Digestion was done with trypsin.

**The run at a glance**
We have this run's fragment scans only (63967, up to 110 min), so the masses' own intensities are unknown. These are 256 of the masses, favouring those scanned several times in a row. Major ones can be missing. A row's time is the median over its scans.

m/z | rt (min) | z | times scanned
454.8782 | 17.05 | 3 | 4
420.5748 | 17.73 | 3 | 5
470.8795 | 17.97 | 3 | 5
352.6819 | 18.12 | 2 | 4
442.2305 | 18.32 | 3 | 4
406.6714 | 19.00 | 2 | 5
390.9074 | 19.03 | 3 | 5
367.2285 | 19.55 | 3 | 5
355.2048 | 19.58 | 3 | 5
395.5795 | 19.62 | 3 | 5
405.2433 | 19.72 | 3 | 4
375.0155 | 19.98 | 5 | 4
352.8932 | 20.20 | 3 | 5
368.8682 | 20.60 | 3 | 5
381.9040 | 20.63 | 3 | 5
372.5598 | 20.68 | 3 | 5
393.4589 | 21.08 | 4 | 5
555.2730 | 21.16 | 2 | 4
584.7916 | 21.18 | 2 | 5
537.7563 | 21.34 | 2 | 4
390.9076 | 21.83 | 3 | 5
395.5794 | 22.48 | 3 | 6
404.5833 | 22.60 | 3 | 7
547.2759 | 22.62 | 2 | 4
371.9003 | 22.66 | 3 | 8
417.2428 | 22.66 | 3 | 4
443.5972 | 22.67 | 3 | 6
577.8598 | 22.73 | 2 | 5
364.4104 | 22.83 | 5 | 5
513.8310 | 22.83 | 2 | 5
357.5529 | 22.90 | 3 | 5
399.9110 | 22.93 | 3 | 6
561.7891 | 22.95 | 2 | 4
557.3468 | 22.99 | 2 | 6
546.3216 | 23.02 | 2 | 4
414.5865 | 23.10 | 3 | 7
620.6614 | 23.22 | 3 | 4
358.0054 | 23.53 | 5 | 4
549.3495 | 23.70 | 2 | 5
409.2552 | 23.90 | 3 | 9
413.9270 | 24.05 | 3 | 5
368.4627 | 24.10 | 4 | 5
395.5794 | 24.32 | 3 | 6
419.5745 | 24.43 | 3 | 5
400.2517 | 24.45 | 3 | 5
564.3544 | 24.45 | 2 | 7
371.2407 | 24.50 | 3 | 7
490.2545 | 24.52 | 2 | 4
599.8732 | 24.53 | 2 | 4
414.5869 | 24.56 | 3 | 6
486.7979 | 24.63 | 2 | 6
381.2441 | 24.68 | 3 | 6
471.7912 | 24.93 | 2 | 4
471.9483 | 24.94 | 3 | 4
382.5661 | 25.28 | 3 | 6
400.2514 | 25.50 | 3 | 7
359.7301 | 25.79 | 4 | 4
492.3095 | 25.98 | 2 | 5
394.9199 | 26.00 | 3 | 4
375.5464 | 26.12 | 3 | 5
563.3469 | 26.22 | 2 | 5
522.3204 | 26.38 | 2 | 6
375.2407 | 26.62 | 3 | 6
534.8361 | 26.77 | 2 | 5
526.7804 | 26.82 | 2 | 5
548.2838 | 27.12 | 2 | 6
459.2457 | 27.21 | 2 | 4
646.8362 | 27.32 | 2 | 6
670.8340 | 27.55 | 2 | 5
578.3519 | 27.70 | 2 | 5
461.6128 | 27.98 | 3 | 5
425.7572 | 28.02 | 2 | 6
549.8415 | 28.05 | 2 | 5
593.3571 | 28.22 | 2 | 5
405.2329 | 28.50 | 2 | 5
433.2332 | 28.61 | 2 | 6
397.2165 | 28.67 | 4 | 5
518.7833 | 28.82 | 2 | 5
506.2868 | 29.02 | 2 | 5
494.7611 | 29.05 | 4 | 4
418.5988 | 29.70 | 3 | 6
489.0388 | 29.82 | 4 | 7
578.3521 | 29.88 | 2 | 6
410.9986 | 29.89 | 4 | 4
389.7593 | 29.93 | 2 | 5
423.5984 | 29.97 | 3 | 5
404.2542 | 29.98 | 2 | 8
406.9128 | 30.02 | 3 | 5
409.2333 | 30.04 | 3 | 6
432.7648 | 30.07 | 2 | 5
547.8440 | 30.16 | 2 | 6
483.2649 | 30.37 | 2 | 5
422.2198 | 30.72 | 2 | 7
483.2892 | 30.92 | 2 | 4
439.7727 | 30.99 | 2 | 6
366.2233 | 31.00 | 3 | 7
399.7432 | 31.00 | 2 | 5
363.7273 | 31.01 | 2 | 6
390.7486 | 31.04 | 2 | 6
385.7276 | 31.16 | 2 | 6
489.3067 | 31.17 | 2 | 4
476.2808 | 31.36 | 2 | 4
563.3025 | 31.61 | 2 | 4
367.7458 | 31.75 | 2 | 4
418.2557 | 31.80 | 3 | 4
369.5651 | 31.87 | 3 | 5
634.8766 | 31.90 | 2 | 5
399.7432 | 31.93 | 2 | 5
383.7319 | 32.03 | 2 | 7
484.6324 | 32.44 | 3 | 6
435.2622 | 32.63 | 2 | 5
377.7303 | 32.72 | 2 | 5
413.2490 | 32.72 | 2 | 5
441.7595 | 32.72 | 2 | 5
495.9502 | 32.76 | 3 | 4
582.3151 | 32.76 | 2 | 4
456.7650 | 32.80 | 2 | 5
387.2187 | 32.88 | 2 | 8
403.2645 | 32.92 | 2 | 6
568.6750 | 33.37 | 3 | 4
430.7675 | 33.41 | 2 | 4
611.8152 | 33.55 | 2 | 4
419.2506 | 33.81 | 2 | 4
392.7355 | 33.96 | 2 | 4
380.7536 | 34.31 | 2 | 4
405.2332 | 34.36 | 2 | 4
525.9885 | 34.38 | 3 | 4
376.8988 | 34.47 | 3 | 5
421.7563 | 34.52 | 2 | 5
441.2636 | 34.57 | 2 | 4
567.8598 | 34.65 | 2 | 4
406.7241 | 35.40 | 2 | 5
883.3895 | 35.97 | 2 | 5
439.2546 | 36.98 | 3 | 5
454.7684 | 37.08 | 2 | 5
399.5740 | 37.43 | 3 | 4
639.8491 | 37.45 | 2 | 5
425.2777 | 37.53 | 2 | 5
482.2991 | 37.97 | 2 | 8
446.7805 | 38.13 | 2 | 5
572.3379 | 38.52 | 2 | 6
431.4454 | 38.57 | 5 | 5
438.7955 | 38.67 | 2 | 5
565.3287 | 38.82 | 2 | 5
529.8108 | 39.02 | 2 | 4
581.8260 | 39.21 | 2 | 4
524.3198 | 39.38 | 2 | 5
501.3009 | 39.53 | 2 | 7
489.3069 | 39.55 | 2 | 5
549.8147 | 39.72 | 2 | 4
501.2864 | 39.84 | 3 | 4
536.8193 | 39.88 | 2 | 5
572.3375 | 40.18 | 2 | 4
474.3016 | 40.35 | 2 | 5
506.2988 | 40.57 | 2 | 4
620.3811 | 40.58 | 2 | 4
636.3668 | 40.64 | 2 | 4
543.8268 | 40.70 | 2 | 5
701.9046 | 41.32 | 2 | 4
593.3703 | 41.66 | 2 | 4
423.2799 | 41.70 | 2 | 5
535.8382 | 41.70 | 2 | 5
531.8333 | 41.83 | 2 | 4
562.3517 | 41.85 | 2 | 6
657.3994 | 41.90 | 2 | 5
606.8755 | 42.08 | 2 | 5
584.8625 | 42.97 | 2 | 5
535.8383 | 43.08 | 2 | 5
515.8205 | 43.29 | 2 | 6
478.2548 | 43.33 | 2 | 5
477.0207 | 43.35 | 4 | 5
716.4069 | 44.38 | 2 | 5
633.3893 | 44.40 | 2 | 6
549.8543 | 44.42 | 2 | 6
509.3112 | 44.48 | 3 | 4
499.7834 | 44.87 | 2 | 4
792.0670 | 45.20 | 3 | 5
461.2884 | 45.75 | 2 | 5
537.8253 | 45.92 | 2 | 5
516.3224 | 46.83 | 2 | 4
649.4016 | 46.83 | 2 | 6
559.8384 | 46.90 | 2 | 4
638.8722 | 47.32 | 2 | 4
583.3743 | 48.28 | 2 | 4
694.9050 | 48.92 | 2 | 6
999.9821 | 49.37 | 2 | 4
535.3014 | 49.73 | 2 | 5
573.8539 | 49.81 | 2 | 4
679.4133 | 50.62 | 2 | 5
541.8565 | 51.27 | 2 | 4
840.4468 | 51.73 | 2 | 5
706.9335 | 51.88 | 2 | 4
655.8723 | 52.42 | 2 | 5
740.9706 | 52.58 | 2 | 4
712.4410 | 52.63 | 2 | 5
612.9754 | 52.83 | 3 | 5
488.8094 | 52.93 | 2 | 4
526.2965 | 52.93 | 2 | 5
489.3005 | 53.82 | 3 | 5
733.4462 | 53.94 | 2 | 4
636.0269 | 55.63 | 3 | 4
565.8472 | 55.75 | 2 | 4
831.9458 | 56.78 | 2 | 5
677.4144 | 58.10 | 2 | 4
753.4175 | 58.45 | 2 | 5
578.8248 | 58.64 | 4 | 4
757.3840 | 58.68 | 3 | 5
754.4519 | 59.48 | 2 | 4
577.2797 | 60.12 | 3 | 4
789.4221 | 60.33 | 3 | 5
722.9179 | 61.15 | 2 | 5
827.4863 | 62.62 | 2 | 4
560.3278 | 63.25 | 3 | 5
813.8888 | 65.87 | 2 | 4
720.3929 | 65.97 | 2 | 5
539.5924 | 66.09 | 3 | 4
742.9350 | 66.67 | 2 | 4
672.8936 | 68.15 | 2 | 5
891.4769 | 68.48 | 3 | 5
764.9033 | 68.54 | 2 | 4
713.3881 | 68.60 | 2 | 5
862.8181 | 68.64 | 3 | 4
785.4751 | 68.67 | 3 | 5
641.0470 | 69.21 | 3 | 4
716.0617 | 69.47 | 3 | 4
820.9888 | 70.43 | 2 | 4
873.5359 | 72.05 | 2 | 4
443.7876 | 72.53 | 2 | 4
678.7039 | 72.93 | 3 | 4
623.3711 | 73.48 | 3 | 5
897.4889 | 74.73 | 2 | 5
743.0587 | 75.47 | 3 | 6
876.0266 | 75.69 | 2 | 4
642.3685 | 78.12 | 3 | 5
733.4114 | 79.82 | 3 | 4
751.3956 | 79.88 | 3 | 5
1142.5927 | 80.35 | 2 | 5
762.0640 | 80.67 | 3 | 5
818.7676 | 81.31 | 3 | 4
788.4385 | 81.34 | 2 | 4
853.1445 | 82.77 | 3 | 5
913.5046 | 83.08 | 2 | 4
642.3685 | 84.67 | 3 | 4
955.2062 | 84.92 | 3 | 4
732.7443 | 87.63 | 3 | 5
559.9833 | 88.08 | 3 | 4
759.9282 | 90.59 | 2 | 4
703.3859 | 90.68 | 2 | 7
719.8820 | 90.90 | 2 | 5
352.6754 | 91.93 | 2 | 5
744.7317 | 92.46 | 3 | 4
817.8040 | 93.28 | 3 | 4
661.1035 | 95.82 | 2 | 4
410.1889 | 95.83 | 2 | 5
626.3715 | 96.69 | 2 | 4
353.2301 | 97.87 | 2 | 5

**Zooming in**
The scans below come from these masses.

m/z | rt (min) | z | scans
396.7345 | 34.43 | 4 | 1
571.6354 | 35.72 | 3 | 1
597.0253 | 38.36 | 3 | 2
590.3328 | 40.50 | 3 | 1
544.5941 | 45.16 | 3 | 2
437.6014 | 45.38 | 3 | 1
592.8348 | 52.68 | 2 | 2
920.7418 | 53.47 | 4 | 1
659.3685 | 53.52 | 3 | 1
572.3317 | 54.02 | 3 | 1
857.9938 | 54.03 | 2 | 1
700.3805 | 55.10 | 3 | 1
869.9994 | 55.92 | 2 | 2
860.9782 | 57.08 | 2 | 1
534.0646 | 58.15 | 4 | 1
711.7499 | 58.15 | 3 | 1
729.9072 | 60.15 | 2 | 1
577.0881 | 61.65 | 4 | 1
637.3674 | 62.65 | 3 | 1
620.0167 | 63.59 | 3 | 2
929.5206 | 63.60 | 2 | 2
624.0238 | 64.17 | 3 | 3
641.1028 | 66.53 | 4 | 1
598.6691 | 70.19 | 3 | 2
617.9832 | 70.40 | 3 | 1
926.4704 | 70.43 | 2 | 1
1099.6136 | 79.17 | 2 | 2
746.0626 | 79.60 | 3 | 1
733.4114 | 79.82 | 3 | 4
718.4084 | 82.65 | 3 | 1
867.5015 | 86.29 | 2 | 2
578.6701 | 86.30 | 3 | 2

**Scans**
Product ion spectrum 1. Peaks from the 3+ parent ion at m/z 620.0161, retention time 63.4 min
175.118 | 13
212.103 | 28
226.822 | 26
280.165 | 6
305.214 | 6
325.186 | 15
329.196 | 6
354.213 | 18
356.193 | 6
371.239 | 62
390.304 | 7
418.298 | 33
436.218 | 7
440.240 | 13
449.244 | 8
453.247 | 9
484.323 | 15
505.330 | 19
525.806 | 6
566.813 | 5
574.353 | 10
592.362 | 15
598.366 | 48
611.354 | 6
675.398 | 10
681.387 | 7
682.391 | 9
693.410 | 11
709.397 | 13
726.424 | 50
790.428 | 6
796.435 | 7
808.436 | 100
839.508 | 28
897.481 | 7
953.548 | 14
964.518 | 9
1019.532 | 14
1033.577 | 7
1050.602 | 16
Fragment annotation: y1 +R = 175.12, y3 +PV = 371.24, y4 +I = 484.32, y5 +N = 598.37, y6 +Q = 726.42, y7 +L = 839.51, y8 +N = 953.55, y9 +P = 1050.60, y9++ = 525.81, b1 +(tmtpro)-L = 418.30, b2 +S = 505.33, b3 +S = 592.36, b4 +T = 693.41, b5 +D = 808.44, b7 +PN = 1019.53, y3-NH3 = 354.21, y6-NH3 = 709.40, y9-NH3 = 1033.58, b3-H2O = 574.35, b4-H2O = 675.40, b5-H2O = 790.43, a1 = 390.30, int(PN) = 212.10, int(PNL) = 325.19, int(NLQ) = 356.19, int(PNLQ) = 453.25, cleaved tag = 305.21
Matches:
1) (tmtpro)-LSSTDPNLQNIPVR (confidence 0.99)

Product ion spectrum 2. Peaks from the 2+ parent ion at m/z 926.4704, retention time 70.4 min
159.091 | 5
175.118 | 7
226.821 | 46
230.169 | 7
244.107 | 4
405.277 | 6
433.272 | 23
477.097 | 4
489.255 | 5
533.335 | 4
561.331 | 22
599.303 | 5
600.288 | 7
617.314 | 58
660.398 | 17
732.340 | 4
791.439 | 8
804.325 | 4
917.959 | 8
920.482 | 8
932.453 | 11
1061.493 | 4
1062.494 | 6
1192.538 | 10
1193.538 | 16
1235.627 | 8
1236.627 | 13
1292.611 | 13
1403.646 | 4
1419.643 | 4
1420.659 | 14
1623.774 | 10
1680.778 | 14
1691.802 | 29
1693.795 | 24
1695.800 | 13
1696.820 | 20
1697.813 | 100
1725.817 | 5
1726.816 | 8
Fragment annotation: y1 +R = 175.12, y4 +AGW = 489.26, y5 +Q = 617.31, y6 +D = 732.34, y8 +SL = 932.45, y9 +E = 1061.49, y10 +M = 1192.54, b1 +(tmtpro)-Q = 433.27, b2 +Q = 561.33, b3 +V = 660.40, b4 +M = 791.44, b5 +E = 920.48, b8 +SLD = 1235.63, y5-NH3 = 600.29, a1 = 405.28, a2 = 533.34, p-NH3++ = 917.96, immonium W = 159.09
Matches:
1) (tmtpro)-QQVMESLDQAGWR (confidence 0.99)

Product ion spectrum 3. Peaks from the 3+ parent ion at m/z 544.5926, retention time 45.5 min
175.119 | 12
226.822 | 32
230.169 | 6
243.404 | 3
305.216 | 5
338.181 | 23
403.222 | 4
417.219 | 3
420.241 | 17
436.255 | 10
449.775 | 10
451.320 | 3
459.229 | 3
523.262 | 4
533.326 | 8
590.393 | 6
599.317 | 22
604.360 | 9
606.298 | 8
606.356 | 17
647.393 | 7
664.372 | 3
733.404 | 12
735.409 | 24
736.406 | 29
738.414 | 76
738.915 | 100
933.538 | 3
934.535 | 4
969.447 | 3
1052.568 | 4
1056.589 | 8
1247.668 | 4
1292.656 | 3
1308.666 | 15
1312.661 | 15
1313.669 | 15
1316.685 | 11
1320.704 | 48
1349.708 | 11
Fragment annotation: y1 +R = 175.12, b1 +(tmtpro)-M = 436.26, b2 +Y = 599.32, b4++ +PH = 417.22, y5-CH4SO = 459.23, y6-CH4SO = 606.30, p-CH4SO+++ = 523.26, cleaved tag = 305.22
Matches:
1) (tmtpro)-MYPHEFSGGM(ox)R (confidence 0.90)

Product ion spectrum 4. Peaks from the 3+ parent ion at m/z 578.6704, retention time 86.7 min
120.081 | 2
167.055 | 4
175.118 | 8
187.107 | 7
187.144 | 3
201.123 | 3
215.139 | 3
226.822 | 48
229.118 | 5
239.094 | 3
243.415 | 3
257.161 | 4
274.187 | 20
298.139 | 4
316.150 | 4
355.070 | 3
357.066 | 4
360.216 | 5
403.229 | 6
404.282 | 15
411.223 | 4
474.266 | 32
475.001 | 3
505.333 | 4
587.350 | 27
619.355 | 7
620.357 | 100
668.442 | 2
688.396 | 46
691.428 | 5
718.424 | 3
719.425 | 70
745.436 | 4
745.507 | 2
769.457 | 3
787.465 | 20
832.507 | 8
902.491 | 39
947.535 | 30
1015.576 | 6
Fragment annotation: y1 +R = 175.12, y2 +V = 274.19, y3 +E = 403.23, y4 +A = 474.27, y5 +I = 587.35, y6 +T = 688.40, y7 +V = 787.47, y8 +D = 902.49, y9 +I = 1015.58, b1 +(tmtpro)-V = 404.28, b2 +T = 505.33, b3 +D = 620.36, b4 +V = 719.43, b5 +I = 832.51, b6 +D = 947.54, y2-NH3 = 257.16, y7-H2O = 769.46, a4 = 691.43, int(TI-CO) = 187.14, int(VT) = 201.12, int(TI) = 215.14, int(ID) = 229.12, int(TDV-H2O) = 298.14, int(TDV) = 316.15
Matches:
1) (tmtpro)-VTDVIDVTIAEVR (confidence 0.99)

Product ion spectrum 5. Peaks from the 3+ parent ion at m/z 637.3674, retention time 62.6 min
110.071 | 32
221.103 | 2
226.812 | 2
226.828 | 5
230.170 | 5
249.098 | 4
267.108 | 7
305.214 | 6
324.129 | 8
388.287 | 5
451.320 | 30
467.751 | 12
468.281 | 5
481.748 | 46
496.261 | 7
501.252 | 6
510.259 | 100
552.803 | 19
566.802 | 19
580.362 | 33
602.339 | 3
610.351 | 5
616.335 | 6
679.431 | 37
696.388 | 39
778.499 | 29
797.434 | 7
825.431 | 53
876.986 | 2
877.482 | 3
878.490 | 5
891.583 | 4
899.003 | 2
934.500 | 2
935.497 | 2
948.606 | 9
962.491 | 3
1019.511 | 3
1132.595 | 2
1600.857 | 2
Fragment annotation: y1 +K(tmtpro) = 451.32, y2 +E = 580.36, y3 +V = 679.43, y4 +V = 778.50, y5 +I = 891.58, y6 +G = 948.61, b1 +(tmtpro)-Y = 468.28, b3 +LD = 696.39, b4 +E = 825.43, b5 +H = 962.49, b5++ = 481.75, b6 +G = 1019.51, b6++ = 510.26, b7 +I = 1132.60, b7++ = 566.80, b8++ +V = 616.34, b6-H2O++ = 501.25, a4 = 797.43, a5 = 934.50, int(EH-H2O) = 249.10, int(EH) = 267.11, int(EHG) = 324.13, immonium H = 110.07, cleaved tag = 305.21, a5 isotope = 935.50
Matches:
1) (tmtpro)-YLDEHGIVVEK(tmtpro) (confidence 0.99)

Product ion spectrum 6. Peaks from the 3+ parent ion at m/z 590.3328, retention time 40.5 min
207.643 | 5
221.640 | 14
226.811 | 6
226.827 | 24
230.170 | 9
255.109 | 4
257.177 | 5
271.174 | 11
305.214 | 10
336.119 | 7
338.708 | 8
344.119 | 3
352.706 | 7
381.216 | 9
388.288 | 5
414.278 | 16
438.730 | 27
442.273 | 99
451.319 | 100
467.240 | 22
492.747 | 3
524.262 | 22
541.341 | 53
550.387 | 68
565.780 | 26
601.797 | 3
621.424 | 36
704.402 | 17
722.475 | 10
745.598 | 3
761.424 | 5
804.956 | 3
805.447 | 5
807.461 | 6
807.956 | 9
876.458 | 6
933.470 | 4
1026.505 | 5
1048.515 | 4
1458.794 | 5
Fragment annotation: y1 +K(tmtpro) = 451.32, y2 +V = 550.39, y3 +A = 621.42, y4 +T = 722.48, b1 +(tmtpro)-H = 442.27, b1++ = 221.64, b2 +V = 541.34, b2++ = 271.17, b3 +Y = 704.40, b3++ = 352.71, b4 +G = 761.42, b4++ = 381.22, b5 +D = 876.46, b5++ = 438.73, b6 +G = 933.47, b6++ = 467.24, b7++ +N = 524.26, b8-H2O++ = 565.78, b9-NH3++ = 601.80, a1 = 414.28, int(YGD) = 336.12, int(GDGN) = 344.12, cleaved tag = 305.21
Matches:
1) (tmtpro)-HVYGDGNTAVK(tmtpro) (confidence 0.99)

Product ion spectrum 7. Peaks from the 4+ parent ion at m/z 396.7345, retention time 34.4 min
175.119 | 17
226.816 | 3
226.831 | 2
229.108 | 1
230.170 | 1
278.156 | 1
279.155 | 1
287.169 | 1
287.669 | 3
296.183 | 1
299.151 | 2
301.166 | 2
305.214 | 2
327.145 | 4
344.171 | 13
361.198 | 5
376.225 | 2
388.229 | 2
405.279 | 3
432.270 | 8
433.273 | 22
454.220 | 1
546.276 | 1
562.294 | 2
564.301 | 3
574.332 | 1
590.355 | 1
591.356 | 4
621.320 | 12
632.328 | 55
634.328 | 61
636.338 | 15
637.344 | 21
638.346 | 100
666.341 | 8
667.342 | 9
Fragment annotation: no assignments
Matches: no reliable match

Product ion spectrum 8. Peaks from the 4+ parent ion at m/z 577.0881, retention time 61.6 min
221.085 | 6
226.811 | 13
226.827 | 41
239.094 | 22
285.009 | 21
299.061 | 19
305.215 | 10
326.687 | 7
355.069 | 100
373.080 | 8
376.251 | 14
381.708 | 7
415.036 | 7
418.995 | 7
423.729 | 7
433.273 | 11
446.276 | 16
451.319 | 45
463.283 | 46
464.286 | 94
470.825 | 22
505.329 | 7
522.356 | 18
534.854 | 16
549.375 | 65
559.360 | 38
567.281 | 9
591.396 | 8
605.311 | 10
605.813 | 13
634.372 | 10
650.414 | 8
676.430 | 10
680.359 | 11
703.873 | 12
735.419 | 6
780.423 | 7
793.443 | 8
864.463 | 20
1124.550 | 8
Fragment annotation: y1 +K(tmtpro) = 451.32, y3++ +GK(tmtpro) = 470.83, y4++ +Q = 534.85, y5++ +L = 591.40, b2 +(tmtpro)-SI = 505.33, b3 +E = 634.37, b4 +T = 735.42, b5 +E = 864.46, b7 +ME = 1124.55, cleaved tag = 305.22
Matches:
1) (tmtpro)-SIETEMELQGK(tmtpro)K(tmtpro) (confidence 0.99)

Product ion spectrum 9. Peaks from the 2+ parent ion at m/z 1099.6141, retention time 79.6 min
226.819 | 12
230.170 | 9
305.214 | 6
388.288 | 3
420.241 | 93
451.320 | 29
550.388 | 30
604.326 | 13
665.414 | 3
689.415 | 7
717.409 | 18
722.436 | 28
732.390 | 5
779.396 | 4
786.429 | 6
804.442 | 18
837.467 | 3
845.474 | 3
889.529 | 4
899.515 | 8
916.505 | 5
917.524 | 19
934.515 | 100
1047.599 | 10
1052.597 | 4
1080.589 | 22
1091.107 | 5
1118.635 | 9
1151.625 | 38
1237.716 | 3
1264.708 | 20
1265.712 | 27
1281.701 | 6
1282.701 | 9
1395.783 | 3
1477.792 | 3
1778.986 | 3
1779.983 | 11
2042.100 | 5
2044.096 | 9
Fragment annotation: y1 +K(tmtpro) = 451.32, y2 +V = 550.39, y3 +D = 665.41, y4 +G = 722.44, y5 +D = 837.47, y6 +P = 934.52, y7 +I = 1047.60, y8 +A = 1118.64, y9 +Y = 1281.70, y14 = 1778.99, b1 +(tmtpro)-D = 420.24, b3 +PS = 604.33, b4 +L = 717.41, b5 +S = 804.44, b6 +L = 917.52, b7 +Y = 1080.59, b8 +A = 1151.63, b9 +I = 1264.71, y6-H2O = 916.51, b5-H2O = 786.43, b6-H2O = 899.52, a4 = 689.42, a6 = 889.53, a7 = 1052.60, p-NH3++ = 1091.11, cleaved tag = 305.21, b9 isotope = 1265.71
Matches:
1) (tmtpro)-DPSLSLYAIPDGDVK(tmtpro) (confidence 0.99)

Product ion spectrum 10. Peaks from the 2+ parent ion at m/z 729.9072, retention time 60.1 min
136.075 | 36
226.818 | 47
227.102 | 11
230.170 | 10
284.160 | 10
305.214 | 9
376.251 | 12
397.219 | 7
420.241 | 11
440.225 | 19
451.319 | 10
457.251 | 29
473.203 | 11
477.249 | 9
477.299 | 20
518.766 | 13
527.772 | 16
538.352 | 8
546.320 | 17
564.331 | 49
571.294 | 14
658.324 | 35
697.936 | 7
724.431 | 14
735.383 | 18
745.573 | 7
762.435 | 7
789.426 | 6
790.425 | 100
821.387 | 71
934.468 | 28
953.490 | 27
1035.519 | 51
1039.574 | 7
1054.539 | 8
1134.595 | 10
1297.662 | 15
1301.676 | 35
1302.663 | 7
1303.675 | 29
Fragment annotation: y1 +K(tmtpro) = 451.32, y2 +S = 538.35, y3 +W = 724.43, y6 +SID = 1039.57, b1 +(tmtpro)-D = 420.24, b4 +SID = 735.38, cleaved tag = 305.21
Matches:
1) (tmtpro)-DSIDWSK(tmtpro) (confidence 0.90)

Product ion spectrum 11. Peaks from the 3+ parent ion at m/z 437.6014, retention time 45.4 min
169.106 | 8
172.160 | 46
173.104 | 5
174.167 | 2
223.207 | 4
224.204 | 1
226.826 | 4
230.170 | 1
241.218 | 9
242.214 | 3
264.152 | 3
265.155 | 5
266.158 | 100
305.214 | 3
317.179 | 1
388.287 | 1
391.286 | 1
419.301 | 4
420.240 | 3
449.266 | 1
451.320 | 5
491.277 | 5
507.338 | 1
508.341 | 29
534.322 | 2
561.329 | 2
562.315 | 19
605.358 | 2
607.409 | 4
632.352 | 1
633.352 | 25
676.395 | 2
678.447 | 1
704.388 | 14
Fragment annotation: y1 +K(tmtpro) = 451.32, y2 +G = 508.34, y3 +V = 607.41, y4 +A = 678.45, b1 +(tmtpro)-D = 420.24, b2 +A = 491.28, b3 +A = 562.32, b4 +A = 633.35, b5 +A = 704.39, a3 = 534.32, a4 = 605.36, a5 = 676.40, cleaved tag = 305.21
Matches:
1) (tmtpro)-DAAAAVGK(tmtpro) (confidence 0.99)

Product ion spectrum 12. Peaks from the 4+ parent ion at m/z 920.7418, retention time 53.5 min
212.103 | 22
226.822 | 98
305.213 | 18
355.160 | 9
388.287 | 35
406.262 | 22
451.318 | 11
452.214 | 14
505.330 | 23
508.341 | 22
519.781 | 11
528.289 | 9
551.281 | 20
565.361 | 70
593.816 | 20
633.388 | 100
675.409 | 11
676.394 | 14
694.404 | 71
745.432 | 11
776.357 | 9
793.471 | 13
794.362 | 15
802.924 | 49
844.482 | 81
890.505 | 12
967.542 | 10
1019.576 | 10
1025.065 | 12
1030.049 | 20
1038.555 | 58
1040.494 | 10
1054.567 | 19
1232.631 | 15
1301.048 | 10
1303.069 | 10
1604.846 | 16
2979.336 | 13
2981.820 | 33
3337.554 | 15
Fragment annotation: y1 +K(tmtpro) = 451.32, y2 +G = 508.34, y3 +G = 565.36, y4 +E = 694.40, y5 +V = 793.47, y7 +SS = 967.54, y8 +S = 1054.57, y13 = 1604.85, y13++ = 802.92, b1 +(tmtpro)-T = 406.26, b2 +V = 505.33, b3 +Q = 633.39, b5 +PN = 844.48, b14++ = 1038.56, y4-H2O = 676.39, b14-NH3++ = 1030.05, int(PN) = 212.10, int(PQE) = 355.16, int(PPQE) = 452.21, int(PPQEV) = 551.28, int(NQK(tmtpro)) = 675.41, cleaved tag = 305.21
Matches:
1) (tmtpro)-TVQPNPNMGSANQK(tmtpro)PPQEVSSSVEGGK(tmtpro) (confidence 0.90)

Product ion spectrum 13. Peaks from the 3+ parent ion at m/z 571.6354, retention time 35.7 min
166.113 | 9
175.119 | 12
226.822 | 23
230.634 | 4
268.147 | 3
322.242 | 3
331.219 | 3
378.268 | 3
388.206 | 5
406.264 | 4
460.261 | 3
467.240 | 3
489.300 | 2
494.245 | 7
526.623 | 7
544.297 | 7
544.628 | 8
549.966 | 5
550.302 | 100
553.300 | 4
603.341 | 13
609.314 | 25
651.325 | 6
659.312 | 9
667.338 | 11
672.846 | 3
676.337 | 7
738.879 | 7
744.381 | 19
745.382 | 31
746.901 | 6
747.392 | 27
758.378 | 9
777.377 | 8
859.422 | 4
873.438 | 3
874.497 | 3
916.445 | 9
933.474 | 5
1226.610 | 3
Fragment annotation: y1 +R = 175.12, y2 +R = 331.22, y2++ = 166.11, y3 +E = 460.26, y3++ = 230.63, y5 +SE = 676.34, y6++ +V = 388.21, y8 +GT = 933.47, y8++ = 467.24, b1 +(tmtpro)-T = 406.26, b2 +M(ox) = 553.30, b3 +N = 667.34, y5-NH3 = 659.31, y6-NH3 = 758.38, y7-NH3 = 859.42, y8-NH3 = 916.45, b2-CH4SO = 489.30, b3-CH4SO = 603.34, b6-CH4SO = 874.50, a1 = 378.27, p-CH4SO+++ = 550.30
Matches:
1) (tmtpro)-TM(ox)NLGTVSEERR (confidence 0.99)

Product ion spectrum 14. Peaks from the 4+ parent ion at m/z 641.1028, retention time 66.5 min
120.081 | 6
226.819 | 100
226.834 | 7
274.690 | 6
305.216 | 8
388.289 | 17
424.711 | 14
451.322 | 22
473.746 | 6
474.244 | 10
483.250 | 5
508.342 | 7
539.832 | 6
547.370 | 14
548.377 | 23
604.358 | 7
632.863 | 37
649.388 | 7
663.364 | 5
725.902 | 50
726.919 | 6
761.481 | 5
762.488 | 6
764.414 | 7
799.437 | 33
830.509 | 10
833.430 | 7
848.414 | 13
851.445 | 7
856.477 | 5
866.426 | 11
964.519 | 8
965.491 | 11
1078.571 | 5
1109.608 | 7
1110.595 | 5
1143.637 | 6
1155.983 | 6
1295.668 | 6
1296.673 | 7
Fragment annotation: y1 +K(tmtpro) = 451.32, y6++ = 539.83, y7++ +E = 604.36, y8++ +G = 632.86, y9++ +W = 725.90, y10++ +F = 799.44, b3 +TDK(tmtpro) = 649.39, b4 +D = 764.41, b5 +S = 851.45, b6 +L = 964.52, b5-H2O = 833.43, b12-NH3++ = 848.41, int(DK(tmtpro)D) = 663.36, immonium F = 120.08, cleaved tag = 305.22
Matches:
1) TDK(tmtpro)DSLFWGEQTIERK(tmtpro) (confidence 0.99)

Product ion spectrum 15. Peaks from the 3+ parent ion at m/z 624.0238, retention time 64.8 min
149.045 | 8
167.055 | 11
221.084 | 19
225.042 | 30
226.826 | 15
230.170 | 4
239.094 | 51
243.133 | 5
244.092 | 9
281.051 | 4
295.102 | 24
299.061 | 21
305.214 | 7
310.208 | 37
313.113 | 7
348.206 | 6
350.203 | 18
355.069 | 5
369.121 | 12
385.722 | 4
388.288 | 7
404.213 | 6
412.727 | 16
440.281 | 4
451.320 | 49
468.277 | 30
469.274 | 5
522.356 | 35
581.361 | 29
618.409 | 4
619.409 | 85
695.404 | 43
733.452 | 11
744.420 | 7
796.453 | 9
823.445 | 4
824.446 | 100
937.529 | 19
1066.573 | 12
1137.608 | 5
Fragment annotation: y1 +K(tmtpro) = 451.32, y2 +A = 522.36, y3 +P = 619.41, y3++ = 310.21, y4 +N = 733.45, b1 +(tmtpro)-Y = 468.28, b2 +I = 581.36, b3 +N = 695.40, b4 +E = 824.45, b5 +L = 937.53, b6 +Q(deam) = 1066.57, b7 +A = 1137.61, a1 = 440.28, a4 = 796.45, int(EL) = 243.13, int(NE) = 244.09, cleaved tag = 305.21
Matches:
1) (tmtpro)-YINELQ(deam)ANPAK(tmtpro) (confidence 0.99)

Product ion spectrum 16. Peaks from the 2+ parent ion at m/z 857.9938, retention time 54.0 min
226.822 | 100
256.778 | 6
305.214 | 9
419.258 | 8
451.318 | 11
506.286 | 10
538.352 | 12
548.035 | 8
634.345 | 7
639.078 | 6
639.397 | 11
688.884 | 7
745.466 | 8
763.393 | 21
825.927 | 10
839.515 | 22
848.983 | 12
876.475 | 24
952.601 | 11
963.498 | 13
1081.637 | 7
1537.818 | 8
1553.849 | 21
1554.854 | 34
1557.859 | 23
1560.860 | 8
Fragment annotation: y1 +K(tmtpro) = 451.32, y2 +S = 538.35, y3 +T = 639.40, y5 +SL = 839.52, y6 +I = 952.60, y7 +E = 1081.64, b1 +(tmtpro)-N = 419.26, b2 +S = 506.29, b3 +Q = 634.35, b4 +E = 763.39, b5 +I = 876.48, b6 +S = 963.50, p-H2O++ = 848.98, cleaved tag = 305.21
Matches:
1) (tmtpro)-NSQEISLTSK(tmtpro) (confidence 0.99)

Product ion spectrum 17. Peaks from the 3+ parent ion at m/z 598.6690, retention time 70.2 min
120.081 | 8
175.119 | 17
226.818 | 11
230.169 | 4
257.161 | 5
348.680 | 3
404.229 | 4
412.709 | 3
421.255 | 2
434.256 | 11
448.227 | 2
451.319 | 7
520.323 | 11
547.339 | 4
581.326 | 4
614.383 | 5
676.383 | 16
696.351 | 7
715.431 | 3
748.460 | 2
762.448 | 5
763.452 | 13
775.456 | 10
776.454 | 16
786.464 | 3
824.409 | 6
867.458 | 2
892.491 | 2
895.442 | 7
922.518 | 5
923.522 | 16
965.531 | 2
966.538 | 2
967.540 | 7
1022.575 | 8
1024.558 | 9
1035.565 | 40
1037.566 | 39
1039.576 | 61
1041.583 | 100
Fragment annotation: y1 +K(tmtpro) = 451.32, y2 +Y = 614.38, y3 +T = 715.43, y4 +A = 786.46, b1 +(tmtpro)-E = 434.26, b2 +F = 581.33, b3 +D = 696.35, b4 +Q = 824.41, b5 +A = 895.44, immonium F = 120.08
Matches:
1) (tmtpro)-EFDQALATYK(tmtpro) (confidence 0.90)
Likely co-fragmented peptide: (tmtpro)-ELEVFVR (2+, m/z 598.35): y1 = 175.12, y3 = 421.26, y4 = 520.32, b2 = 547.34, b3 = 676.38, y6 = 762.45, b4 = 775.46, b5 = 922.52

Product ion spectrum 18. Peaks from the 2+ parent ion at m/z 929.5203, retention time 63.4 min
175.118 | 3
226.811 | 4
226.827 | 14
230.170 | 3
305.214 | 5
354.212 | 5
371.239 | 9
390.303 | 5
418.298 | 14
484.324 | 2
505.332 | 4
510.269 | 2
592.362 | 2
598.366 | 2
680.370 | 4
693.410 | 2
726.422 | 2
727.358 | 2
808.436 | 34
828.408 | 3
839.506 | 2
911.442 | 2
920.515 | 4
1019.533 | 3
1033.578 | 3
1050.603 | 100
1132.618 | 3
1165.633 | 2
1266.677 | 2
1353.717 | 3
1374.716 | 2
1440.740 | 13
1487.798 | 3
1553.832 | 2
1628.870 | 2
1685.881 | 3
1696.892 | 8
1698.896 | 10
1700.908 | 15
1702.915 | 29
The same neutral mass as scan 1, in a different charge state and at about the same time. Recurring here: that scan's b7, y1, y3, y4, y5, y6, y7 and y9.
Fragment annotation: y1 +R = 175.12, y3 +PV = 371.24, y4 +I = 484.32, y5 +N = 598.37, y6 +Q = 726.42, y7 +L = 839.51, y9 +PN = 1050.60, y10 +D = 1165.63, y11 +T = 1266.68, y12 +S = 1353.72, y13 +S = 1440.74, b1 +(tmtpro)-L = 418.30, b2 +S = 505.33, b3 +S = 592.36, b4 +T = 693.41, b5 +D = 808.44, b7 +PN = 1019.53, b8 +L = 1132.62, b10 +QN = 1374.72, b11 +I = 1487.80, y3-NH3 = 354.21, y9-NH3 = 1033.58, a1 = 390.30, p-H2O++ = 920.52, int(PNLQNI) = 680.37, cleaved tag = 305.21
Matches:
1) (tmtpro)-LSSTDPNLQNIPVR (confidence 0.99)

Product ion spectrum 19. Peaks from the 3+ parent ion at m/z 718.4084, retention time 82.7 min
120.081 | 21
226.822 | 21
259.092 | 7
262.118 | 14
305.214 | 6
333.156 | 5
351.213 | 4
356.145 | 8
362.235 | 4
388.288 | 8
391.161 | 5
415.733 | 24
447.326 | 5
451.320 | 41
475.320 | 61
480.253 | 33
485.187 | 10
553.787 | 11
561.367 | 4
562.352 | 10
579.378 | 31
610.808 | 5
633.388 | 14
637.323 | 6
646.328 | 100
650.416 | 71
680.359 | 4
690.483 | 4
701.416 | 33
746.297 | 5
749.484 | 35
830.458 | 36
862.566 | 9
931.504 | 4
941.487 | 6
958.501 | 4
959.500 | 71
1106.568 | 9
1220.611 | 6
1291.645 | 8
Fragment annotation: y1 +K(tmtpro) = 451.32, y2 +Q = 579.38, y3 +A = 650.42, y4 +V = 749.48, y5 +L = 862.57, b1 +(tmtpro)-G = 362.24, b2 +L = 475.32, b4 +PE = 701.42, b5 +E = 830.46, b6 +E = 959.50, b7 +F = 1106.57, b8 +N = 1220.61, b9 +A = 1291.65, y2-H2O = 561.37, y2-NH3 = 562.35, y3-NH3 = 633.39, b6-H2O = 941.49, a2 = 447.33, a6 = 931.50, int(EE) = 259.09, int(FN) = 262.12, int(FNA) = 333.16, int(PEE) = 356.15, int(EFN) = 391.16, int(PEEE) = 485.19, int(PEEEFN) = 746.30, immonium F = 120.08, cleaved tag = 305.21
Matches:
1) (tmtpro)-GLPEEEFNALVAQK(tmtpro) (confidence 0.99)

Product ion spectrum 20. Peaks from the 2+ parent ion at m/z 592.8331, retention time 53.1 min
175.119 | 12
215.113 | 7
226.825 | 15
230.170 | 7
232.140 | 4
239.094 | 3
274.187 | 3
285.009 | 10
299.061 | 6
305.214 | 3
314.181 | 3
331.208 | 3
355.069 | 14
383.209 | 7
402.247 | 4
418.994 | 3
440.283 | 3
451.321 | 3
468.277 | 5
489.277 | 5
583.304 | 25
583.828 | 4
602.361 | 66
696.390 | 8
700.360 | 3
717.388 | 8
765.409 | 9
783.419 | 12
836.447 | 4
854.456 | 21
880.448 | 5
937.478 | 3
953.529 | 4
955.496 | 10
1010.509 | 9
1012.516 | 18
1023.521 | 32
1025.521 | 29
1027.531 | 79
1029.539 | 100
Fragment annotation: y1 +R = 175.12, y2 +G = 232.14, y3 +V = 331.21, y4 +A = 402.25, y5 +S = 489.28, y6 +L = 602.36, y7 +D = 717.39, b1 +(tmtpro)-Y = 468.28, b2 +D = 583.30, b3 +L = 696.39, b4 +S = 783.42, b5 +A = 854.46, b6 +V = 953.53, y2-NH3 = 215.11, y3-NH3 = 314.18, y7-NH3 = 700.36, b4-H2O = 765.41, b5-H2O = 836.45, a1 = 440.28, p-H2O++ = 583.83, cleaved tag = 305.21
Matches:
1) (tmtpro)-YDLSAVGR (confidence 0.99)

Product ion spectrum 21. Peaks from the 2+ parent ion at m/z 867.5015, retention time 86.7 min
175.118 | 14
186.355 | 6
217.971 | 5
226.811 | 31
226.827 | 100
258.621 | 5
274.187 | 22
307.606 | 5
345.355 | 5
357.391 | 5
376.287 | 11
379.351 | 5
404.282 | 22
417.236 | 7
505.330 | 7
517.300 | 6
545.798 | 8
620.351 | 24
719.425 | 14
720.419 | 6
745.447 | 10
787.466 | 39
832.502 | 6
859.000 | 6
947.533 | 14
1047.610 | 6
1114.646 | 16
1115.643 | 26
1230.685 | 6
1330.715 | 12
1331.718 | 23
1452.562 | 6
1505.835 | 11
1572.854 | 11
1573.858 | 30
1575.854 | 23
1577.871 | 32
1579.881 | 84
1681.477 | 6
Same neutral mass as scan 4, in a different charge state and at about the same time. Shared peaks include scan 4's b2, b3, b4, b5, b6, y1, y2 and y7.
Fragment annotation: y1 +R = 175.12, y2 +V = 274.19, y7 = 787.47, y10 +VID = 1114.65, y12 +TD = 1330.72, b1 +(tmtpro)-V = 404.28, b2 +T = 505.33, b3 +D = 620.35, b4 +V = 719.43, b5 +I = 832.50, b6 +D = 947.53, a1 = 376.29
Matches:
1) (tmtpro)-VTDVIDVTIAEVR (confidence 0.99)

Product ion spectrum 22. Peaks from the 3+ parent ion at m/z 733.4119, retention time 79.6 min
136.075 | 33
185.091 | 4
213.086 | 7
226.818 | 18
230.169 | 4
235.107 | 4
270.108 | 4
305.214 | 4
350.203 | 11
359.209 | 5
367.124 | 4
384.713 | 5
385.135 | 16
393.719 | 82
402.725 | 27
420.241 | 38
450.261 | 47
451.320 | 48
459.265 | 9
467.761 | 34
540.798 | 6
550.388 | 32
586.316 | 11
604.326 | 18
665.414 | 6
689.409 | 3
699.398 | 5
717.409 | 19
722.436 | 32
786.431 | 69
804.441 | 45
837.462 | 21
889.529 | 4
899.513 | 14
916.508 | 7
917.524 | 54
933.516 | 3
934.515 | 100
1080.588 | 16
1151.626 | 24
The same neutral mass as scan 9, in a different charge state and at about the same time. The peaks in common include scan 9's b7, b8, y1, y2, y3, y4, y5 and y6.
Fragment annotation: y1 +K(tmtpro) = 451.32, y2 +V = 550.39, y3 +D = 665.41, y4 +G = 722.44, y5 +D = 837.46, y6 +P = 934.52, y6++ = 467.76, b1 +(tmtpro)-D = 420.24, b3 +PS = 604.33, b4 +L = 717.41, b5 +S = 804.44, b6 +L = 917.52, b7 +Y = 1080.59, b8 +A = 1151.63, y6-H2O = 916.51, b3-H2O = 586.32, b4-H2O = 699.40, b5-H2O = 786.43, b6-H2O = 899.51, a4 = 689.41, a6 = 889.53, int(PS) = 185.09, int(PD) = 213.09, int(YA) = 235.11, int(PDG) = 270.11, int(PDGD) = 385.14, immonium Y = 136.08, cleaved tag = 305.21
Matches:
1) (tmtpro)-DPSLSLYAIPDGDVK(tmtpro) (confidence 0.99)

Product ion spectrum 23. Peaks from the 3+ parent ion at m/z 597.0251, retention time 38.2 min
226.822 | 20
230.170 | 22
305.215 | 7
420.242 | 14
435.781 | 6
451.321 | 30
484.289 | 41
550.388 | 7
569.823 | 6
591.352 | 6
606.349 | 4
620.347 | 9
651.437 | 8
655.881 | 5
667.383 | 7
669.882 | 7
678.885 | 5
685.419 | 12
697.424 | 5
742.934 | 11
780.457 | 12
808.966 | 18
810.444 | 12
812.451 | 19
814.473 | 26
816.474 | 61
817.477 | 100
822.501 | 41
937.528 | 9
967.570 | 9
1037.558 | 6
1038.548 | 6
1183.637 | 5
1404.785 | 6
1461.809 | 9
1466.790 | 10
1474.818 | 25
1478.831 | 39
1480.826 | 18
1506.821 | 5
Fragment annotation: y1 +K(tmtpro) = 451.32, y2 +V = 550.39, y3 +T = 651.44, y5 +GN = 822.50, y6 +N(deam) = 937.53, y7++ +K(tmtpro) = 685.42, b1 +(tmtpro)-D = 420.24, b3 +K(tmtpro)N(deam) = 967.57, b3++ = 484.29, b5++ +GN = 569.82, b6++ +T = 620.35, b7++ +V = 669.88, p-NH3+++ = 591.35, cleaved tag = 305.22
Matches:
1) (tmtpro)-DK(tmtpro)N(deam)GNTVK(tmtpro) (confidence 0.99)

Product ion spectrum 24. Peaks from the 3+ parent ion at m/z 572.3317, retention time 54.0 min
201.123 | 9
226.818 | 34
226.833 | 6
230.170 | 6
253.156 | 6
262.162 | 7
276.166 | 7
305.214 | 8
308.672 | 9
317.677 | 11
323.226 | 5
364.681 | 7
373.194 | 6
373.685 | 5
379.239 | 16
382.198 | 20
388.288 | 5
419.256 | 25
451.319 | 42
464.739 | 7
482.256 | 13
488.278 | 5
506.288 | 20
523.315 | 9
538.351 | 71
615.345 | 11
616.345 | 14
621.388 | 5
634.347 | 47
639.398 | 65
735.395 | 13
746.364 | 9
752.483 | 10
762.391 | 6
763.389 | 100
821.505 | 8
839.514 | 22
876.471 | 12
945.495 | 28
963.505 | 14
Same neutral mass as scan 16, in a different charge state and at about the same time. Recurring here: that scan's b3, b4, b5, b6, y1, y2, y3 and y5.
Fragment annotation: y1 +K(tmtpro) = 451.32, y2 +S = 538.35, y3 +T = 639.40, y4 +L = 752.48, y5 +S = 839.51, b1 +(tmtpro)-N = 419.26, b2 +S = 506.29, b3 +Q = 634.35, b4 +E = 763.39, b5 +I = 876.47, b6 +S = 963.51, y3-H2O = 621.39, y5-H2O = 821.51, b2-H2O = 488.28, b4-NH3 = 746.36, b6-H2O = 945.50, a4 = 735.40, int(IS) = 201.12, cleaved tag = 305.21
Matches:
1) (tmtpro)-NSQEISLTSK(tmtpro) (confidence 0.99)

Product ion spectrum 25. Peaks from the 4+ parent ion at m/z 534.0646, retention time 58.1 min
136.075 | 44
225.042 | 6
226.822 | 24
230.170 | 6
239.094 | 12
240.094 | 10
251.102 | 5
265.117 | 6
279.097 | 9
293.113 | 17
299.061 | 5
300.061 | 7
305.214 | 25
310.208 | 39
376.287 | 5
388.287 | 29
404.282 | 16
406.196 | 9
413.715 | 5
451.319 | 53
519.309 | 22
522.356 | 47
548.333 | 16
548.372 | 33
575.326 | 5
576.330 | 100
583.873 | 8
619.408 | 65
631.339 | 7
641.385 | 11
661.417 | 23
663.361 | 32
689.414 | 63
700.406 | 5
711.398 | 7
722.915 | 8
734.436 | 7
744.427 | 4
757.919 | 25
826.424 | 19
Fragment annotation: y1 +K(tmtpro) = 451.32, y2 +A = 522.36, y3 +P = 619.41, y3++ = 310.21, y4 +D = 734.44, y5++ +K(tmtpro) = 583.87, y6++ +D = 641.39, y7++ +Y = 722.92, b1 +(tmtpro)-V = 404.28, b2 +D = 519.31, b3 +G = 576.33, b4 +I = 689.41, b7++ +YDK(tmtpro) = 700.41, b8++ +D = 757.92, a1 = 376.29, a3 = 548.33, a4 = 661.42, int(YD-CO) = 251.10, int(YD) = 279.10, int(DK(tmtpro)D) = 663.36, int(YDK(tmtpro)) = 711.40, int(YDK(tmtpro)D) = 826.42, immonium Y = 136.08, cleaved tag = 305.21
Matches:
1) (tmtpro)-VDGIYDK(tmtpro)DPAK(tmtpro) (confidence 0.99)

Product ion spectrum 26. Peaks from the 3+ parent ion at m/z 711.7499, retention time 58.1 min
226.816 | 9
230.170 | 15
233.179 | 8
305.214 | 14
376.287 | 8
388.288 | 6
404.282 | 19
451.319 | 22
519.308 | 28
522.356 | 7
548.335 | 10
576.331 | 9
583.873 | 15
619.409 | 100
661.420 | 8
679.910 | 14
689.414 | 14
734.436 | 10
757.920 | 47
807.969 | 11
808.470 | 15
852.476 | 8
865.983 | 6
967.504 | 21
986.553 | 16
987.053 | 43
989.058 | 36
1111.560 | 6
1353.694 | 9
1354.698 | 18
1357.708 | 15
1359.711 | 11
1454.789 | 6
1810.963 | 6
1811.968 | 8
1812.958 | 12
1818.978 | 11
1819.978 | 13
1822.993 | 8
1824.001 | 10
The same neutral mass as scan 25, in a different charge state and at about the same time. Recurring here: scan 25's b3, b4, b8++, y1, y2, y3, y4 and y5++.
Fragment annotation: y1 +K(tmtpro) = 451.32, y2 +A = 522.36, y3 +P = 619.41, y4 +D = 734.44, y5++ +K(tmtpro) = 583.87, y9++ = 807.97, b1 +(tmtpro)-V = 404.28, b2 +D = 519.31, b3 +G = 576.33, b4 +I = 689.41, b5 +Y = 852.48, b6 +D = 967.50, b8++ +K(tmtpro)D = 757.92, a1 = 376.29, a3 = 548.34, a4 = 661.42, cleaved tag = 305.21, y9++ isotope = 808.47
Matches:
1) (tmtpro)-VDGIYDK(tmtpro)DPAK(tmtpro) (confidence 0.99)

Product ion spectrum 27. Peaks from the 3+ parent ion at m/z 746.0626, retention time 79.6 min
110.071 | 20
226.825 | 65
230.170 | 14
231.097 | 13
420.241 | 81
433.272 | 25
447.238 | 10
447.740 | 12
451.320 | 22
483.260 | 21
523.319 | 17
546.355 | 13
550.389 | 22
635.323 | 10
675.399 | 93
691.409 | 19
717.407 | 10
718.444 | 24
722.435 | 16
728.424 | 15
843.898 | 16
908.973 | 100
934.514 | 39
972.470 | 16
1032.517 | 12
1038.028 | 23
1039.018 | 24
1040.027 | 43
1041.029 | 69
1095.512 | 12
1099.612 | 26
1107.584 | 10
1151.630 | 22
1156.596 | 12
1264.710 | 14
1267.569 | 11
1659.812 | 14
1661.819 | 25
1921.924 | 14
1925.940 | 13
Against scan 22, the neutral mass is about 37.95 Da heavier. Shared peaks include scan 22's b1, b4, b8, y1, y2 and y4. Moved by the same mass: scan 22's y6 to 972.47.
Fragment annotation: y1 +K(tmtpro) = 451.32, y2 +V = 550.39, y4 +GD = 722.44, y6 +PD(k) = 972.47, y8 +AI = 1156.60, y14++ = 908.97, b1 +(tmtpro)-D = 420.24, b4 +PSL = 717.41, b8 = 1151.63, b9 +I = 1264.71
Matches:
1) (tmtpro)-DPSLSLYAIPDGDVK(tmtpro), carrying a potassium ion in place of a proton (+37.956 Da) at an undetermined site (confidence 0.90)

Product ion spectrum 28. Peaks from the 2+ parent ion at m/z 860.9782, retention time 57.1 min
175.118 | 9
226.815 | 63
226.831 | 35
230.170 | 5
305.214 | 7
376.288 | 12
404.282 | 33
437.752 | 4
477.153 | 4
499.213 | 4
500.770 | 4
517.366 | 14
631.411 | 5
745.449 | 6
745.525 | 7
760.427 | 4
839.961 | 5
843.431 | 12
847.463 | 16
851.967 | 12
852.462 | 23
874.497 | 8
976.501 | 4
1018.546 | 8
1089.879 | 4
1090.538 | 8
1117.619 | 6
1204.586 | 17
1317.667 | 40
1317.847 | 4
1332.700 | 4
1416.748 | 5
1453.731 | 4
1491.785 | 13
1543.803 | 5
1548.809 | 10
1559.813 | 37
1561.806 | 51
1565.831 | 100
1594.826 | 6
Fragment annotation: y1 +R = 175.12, y7 = 760.43, y8 +S = 847.46, y9 +E = 976.50, y10 +N = 1090.54, y11 +N = 1204.59, y12 +L = 1317.67, b1 +(tmtpro)-V = 404.28, b2 +L = 517.37, b3 +N = 631.41, b4 +N = 745.45, b5 +E = 874.50, b7 +SG = 1018.55, b8 +V = 1117.62, b10 +SQ = 1332.70, a1 = 376.29, p-H2O++ = 851.97, p-NH3++ = 852.46, cleaved tag = 305.21
Matches:
1) (tmtpro)-VLNNESGVSQLTR (confidence 0.99)

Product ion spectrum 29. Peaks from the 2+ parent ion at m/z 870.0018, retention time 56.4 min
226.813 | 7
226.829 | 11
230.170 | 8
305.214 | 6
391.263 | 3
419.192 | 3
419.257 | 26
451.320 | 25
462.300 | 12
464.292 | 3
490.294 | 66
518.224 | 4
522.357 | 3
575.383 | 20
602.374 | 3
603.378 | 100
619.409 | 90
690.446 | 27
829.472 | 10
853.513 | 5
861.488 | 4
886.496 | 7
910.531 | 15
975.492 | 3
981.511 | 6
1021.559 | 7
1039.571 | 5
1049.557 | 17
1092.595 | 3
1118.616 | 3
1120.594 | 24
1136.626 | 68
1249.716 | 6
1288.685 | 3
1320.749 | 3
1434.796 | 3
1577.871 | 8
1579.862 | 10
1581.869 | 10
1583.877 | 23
Fragment annotation: y1 +K(tmtpro) = 451.32, y2 +A = 522.36, y3 +P = 619.41, y4 +A = 690.45, y5 +Y = 853.51, y6 +G = 910.53, y7 +E = 1039.57, y8 +P = 1136.63, y9 +L = 1249.72, y10 +A = 1320.75, b1 +(tmtpro)-N = 419.26, b2 +A = 490.29, b3 +L = 603.38, b5 +PE = 829.47, b6 +G = 886.50, b7 +Y = 1049.56, b8 +A = 1120.59, b10 +PA = 1288.69, y7-H2O = 1021.56, y8-H2O = 1118.62, a1 = 391.26, a2 = 462.30, a3 = 575.38, a8 = 1092.60, p-NH3++ = 861.49, int(PEGYA) = 518.22, cleaved tag = 305.21
Matches:
1) (tmtpro)-NALPEGYAPAK(tmtpro) (confidence 0.99)

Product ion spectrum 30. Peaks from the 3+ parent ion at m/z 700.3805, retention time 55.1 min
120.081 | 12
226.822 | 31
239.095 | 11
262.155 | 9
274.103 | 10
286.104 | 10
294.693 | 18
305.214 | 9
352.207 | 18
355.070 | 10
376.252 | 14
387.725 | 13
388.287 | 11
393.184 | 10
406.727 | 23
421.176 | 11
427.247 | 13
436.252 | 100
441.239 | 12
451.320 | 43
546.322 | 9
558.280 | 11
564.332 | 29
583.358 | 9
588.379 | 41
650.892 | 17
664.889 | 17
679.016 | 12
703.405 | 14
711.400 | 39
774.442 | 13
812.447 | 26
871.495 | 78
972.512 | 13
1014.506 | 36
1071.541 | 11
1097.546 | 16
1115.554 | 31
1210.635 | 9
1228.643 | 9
Fragment annotation: y1 +K(tmtpro) = 451.32, y2 +H = 588.38, y2++ = 294.69, y3 +D = 703.41, y3++ = 352.21, y4 +A = 774.44, y4++ = 387.73, y5 +P = 871.50, y5++ = 436.25, b1 +(tmtpro)-A = 376.25, b3 +ST = 564.33, b4 +F = 711.40, b5 +T = 812.45, b7 +SD = 1014.51, b8 +T = 1115.55, b9 +L = 1228.64, y5-H2O++ = 427.25, b3-H2O = 546.32, b8-H2O = 1097.55, b9-H2O = 1210.64, immonium F = 120.08, cleaved tag = 305.21
Matches:
1) (tmtpro)-ASTFTSDTLPADHK(tmtpro) (confidence 0.99)

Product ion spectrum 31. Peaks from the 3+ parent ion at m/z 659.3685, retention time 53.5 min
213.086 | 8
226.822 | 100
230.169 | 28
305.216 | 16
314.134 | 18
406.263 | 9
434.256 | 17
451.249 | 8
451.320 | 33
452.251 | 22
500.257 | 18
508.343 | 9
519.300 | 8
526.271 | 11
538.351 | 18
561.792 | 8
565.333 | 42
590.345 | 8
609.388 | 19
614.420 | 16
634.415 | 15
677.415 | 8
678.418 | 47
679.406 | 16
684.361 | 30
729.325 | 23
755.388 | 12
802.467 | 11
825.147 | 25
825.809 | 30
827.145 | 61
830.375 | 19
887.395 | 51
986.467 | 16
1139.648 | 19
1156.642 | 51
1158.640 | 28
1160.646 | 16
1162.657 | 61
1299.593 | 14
Fragment annotation: y1 +K(tmtpro) = 451.32, y2 +S = 538.35, y3 +A = 609.39, b4 = 755.39, cleaved tag = 305.22
Matches:
1) (tmtpro)-SYEANVTAVQASK(tmtpro) (confidence 0.75)
Likely co-fragmented peptide: (tmtpro)-M(ox)LLPDTVGTGGDSHTR (3+, m/z 659.67): y4 = 500.26, b2 = 565.33, b3 = 678.42, y7 = 729.33, y8 = 830.38, y9 = 887.40, y10 = 986.47, y13 = 1299.59

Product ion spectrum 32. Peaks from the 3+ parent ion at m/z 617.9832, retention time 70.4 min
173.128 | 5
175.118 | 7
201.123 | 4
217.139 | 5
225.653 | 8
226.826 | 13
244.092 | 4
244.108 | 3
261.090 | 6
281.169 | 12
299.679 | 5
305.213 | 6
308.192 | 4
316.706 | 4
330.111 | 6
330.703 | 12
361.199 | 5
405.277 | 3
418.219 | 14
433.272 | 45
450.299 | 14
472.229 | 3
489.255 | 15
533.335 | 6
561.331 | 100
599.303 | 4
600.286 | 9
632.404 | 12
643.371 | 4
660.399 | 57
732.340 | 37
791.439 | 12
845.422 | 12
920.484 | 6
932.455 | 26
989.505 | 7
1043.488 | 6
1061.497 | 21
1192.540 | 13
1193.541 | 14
The same neutral mass as scan 2, at another charge and at about the same time. Recurring here: scan 2's b4, b5, y1, y4, y6, y8, y9 and y10.
Fragment annotation: y1 +R = 175.12, y2 +W = 361.20, y3 +G = 418.22, y4 +A = 489.26, y6 +DQ = 732.34, y7 +L = 845.42, y8 +S = 932.46, y9 +E = 1061.50, y10 +M = 1192.54, b1 +(tmtpro)-Q = 433.27, b2 +Q = 561.33, b3 +V = 660.40, b4 +M = 791.44, b5 +E = 920.48, y4-NH3 = 472.23, y5-NH3 = 600.29, y9-H2O = 1043.49, b3-NH3 = 643.37, b6-H2O = 989.51, a1 = 405.28, a2 = 533.34, a3 = 632.40, int(SL-CO) = 173.13, int(SL) = 201.12, int(DQ) = 244.09, int(GW) = 244.11, int(ME) = 261.09, cleaved tag = 305.21, y10 isotope = 1193.54
Matches:
1) (tmtpro)-QQVMESLDQAGWR (confidence 0.99)

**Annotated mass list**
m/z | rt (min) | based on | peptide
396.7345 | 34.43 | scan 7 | unlabelled
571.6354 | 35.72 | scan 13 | (tmtpro)-TM(ox)NLGTVSEERR
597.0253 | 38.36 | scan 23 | (tmtpro)-DK(tmtpro)N(deam)GNTVK(tmtpro)
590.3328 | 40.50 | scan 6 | (tmtpro)-HVYGDGNTAVK(tmtpro)
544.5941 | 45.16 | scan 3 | (tmtpro)-MYPHEFSGGM(ox)R
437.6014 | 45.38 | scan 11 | (tmtpro)-DAAAAVGK(tmtpro)
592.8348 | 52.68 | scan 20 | (tmtpro)-YDLSAVGR
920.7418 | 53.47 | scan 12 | (tmtpro)-TVQPNPNMGSANQK(tmtpro)PPQEVSSSVEGGK(tmtpro)
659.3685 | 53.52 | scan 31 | (tmtpro)-SYEANVTAVQASK(tmtpro) (uncertain)
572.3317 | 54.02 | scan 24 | (tmtpro)-NSQEISLTSK(tmtpro)
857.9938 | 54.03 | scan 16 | (tmtpro)-NSQEISLTSK(tmtpro)
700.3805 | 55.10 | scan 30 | (tmtpro)-ASTFTSDTLPADHK(tmtpro)
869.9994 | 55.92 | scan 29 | (tmtpro)-NALPEGYAPAK(tmtpro)
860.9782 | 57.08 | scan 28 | (tmtpro)-VLNNESGVSQLTR
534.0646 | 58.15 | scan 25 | (tmtpro)-VDGIYDK(tmtpro)DPAK(tmtpro)
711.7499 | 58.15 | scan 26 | (tmtpro)-VDGIYDK(tmtpro)DPAK(tmtpro)
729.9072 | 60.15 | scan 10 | (tmtpro)-DSIDWSK(tmtpro)
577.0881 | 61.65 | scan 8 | (tmtpro)-SIETEMELQGK(tmtpro)K(tmtpro)
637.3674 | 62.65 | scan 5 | (tmtpro)-YLDEHGIVVEK(tmtpro)
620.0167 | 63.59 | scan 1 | (tmtpro)-LSSTDPNLQNIPVR
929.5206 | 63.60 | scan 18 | (tmtpro)-LSSTDPNLQNIPVR
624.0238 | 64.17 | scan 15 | (tmtpro)-YINELQ(deam)ANPAK(tmtpro)
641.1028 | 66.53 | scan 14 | TDK(tmtpro)DSLFWGEQTIERK(tmtpro)
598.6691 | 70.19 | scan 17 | (tmtpro)-EFDQALATYK(tmtpro)
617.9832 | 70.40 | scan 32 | (tmtpro)-QQVMESLDQAGWR
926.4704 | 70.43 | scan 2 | (tmtpro)-QQVMESLDQAGWR
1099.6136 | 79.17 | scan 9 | (tmtpro)-DPSLSLYAIPDGDVK(tmtpro)
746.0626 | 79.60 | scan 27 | (tmtpro)-DPSLSLYAIPDGDVK(tmtpro) with a potassium ion in place of a proton (+37.956 Da); the site is not settled
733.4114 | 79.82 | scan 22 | (tmtpro)-DPSLSLYAIPDGDVK(tmtpro)
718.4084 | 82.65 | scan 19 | (tmtpro)-GLPEEEFNALVAQK(tmtpro)
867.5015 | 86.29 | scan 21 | (tmtpro)-VTDVIDVTIAEVR
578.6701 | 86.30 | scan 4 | (tmtpro)-VTDVIDVTIAEVR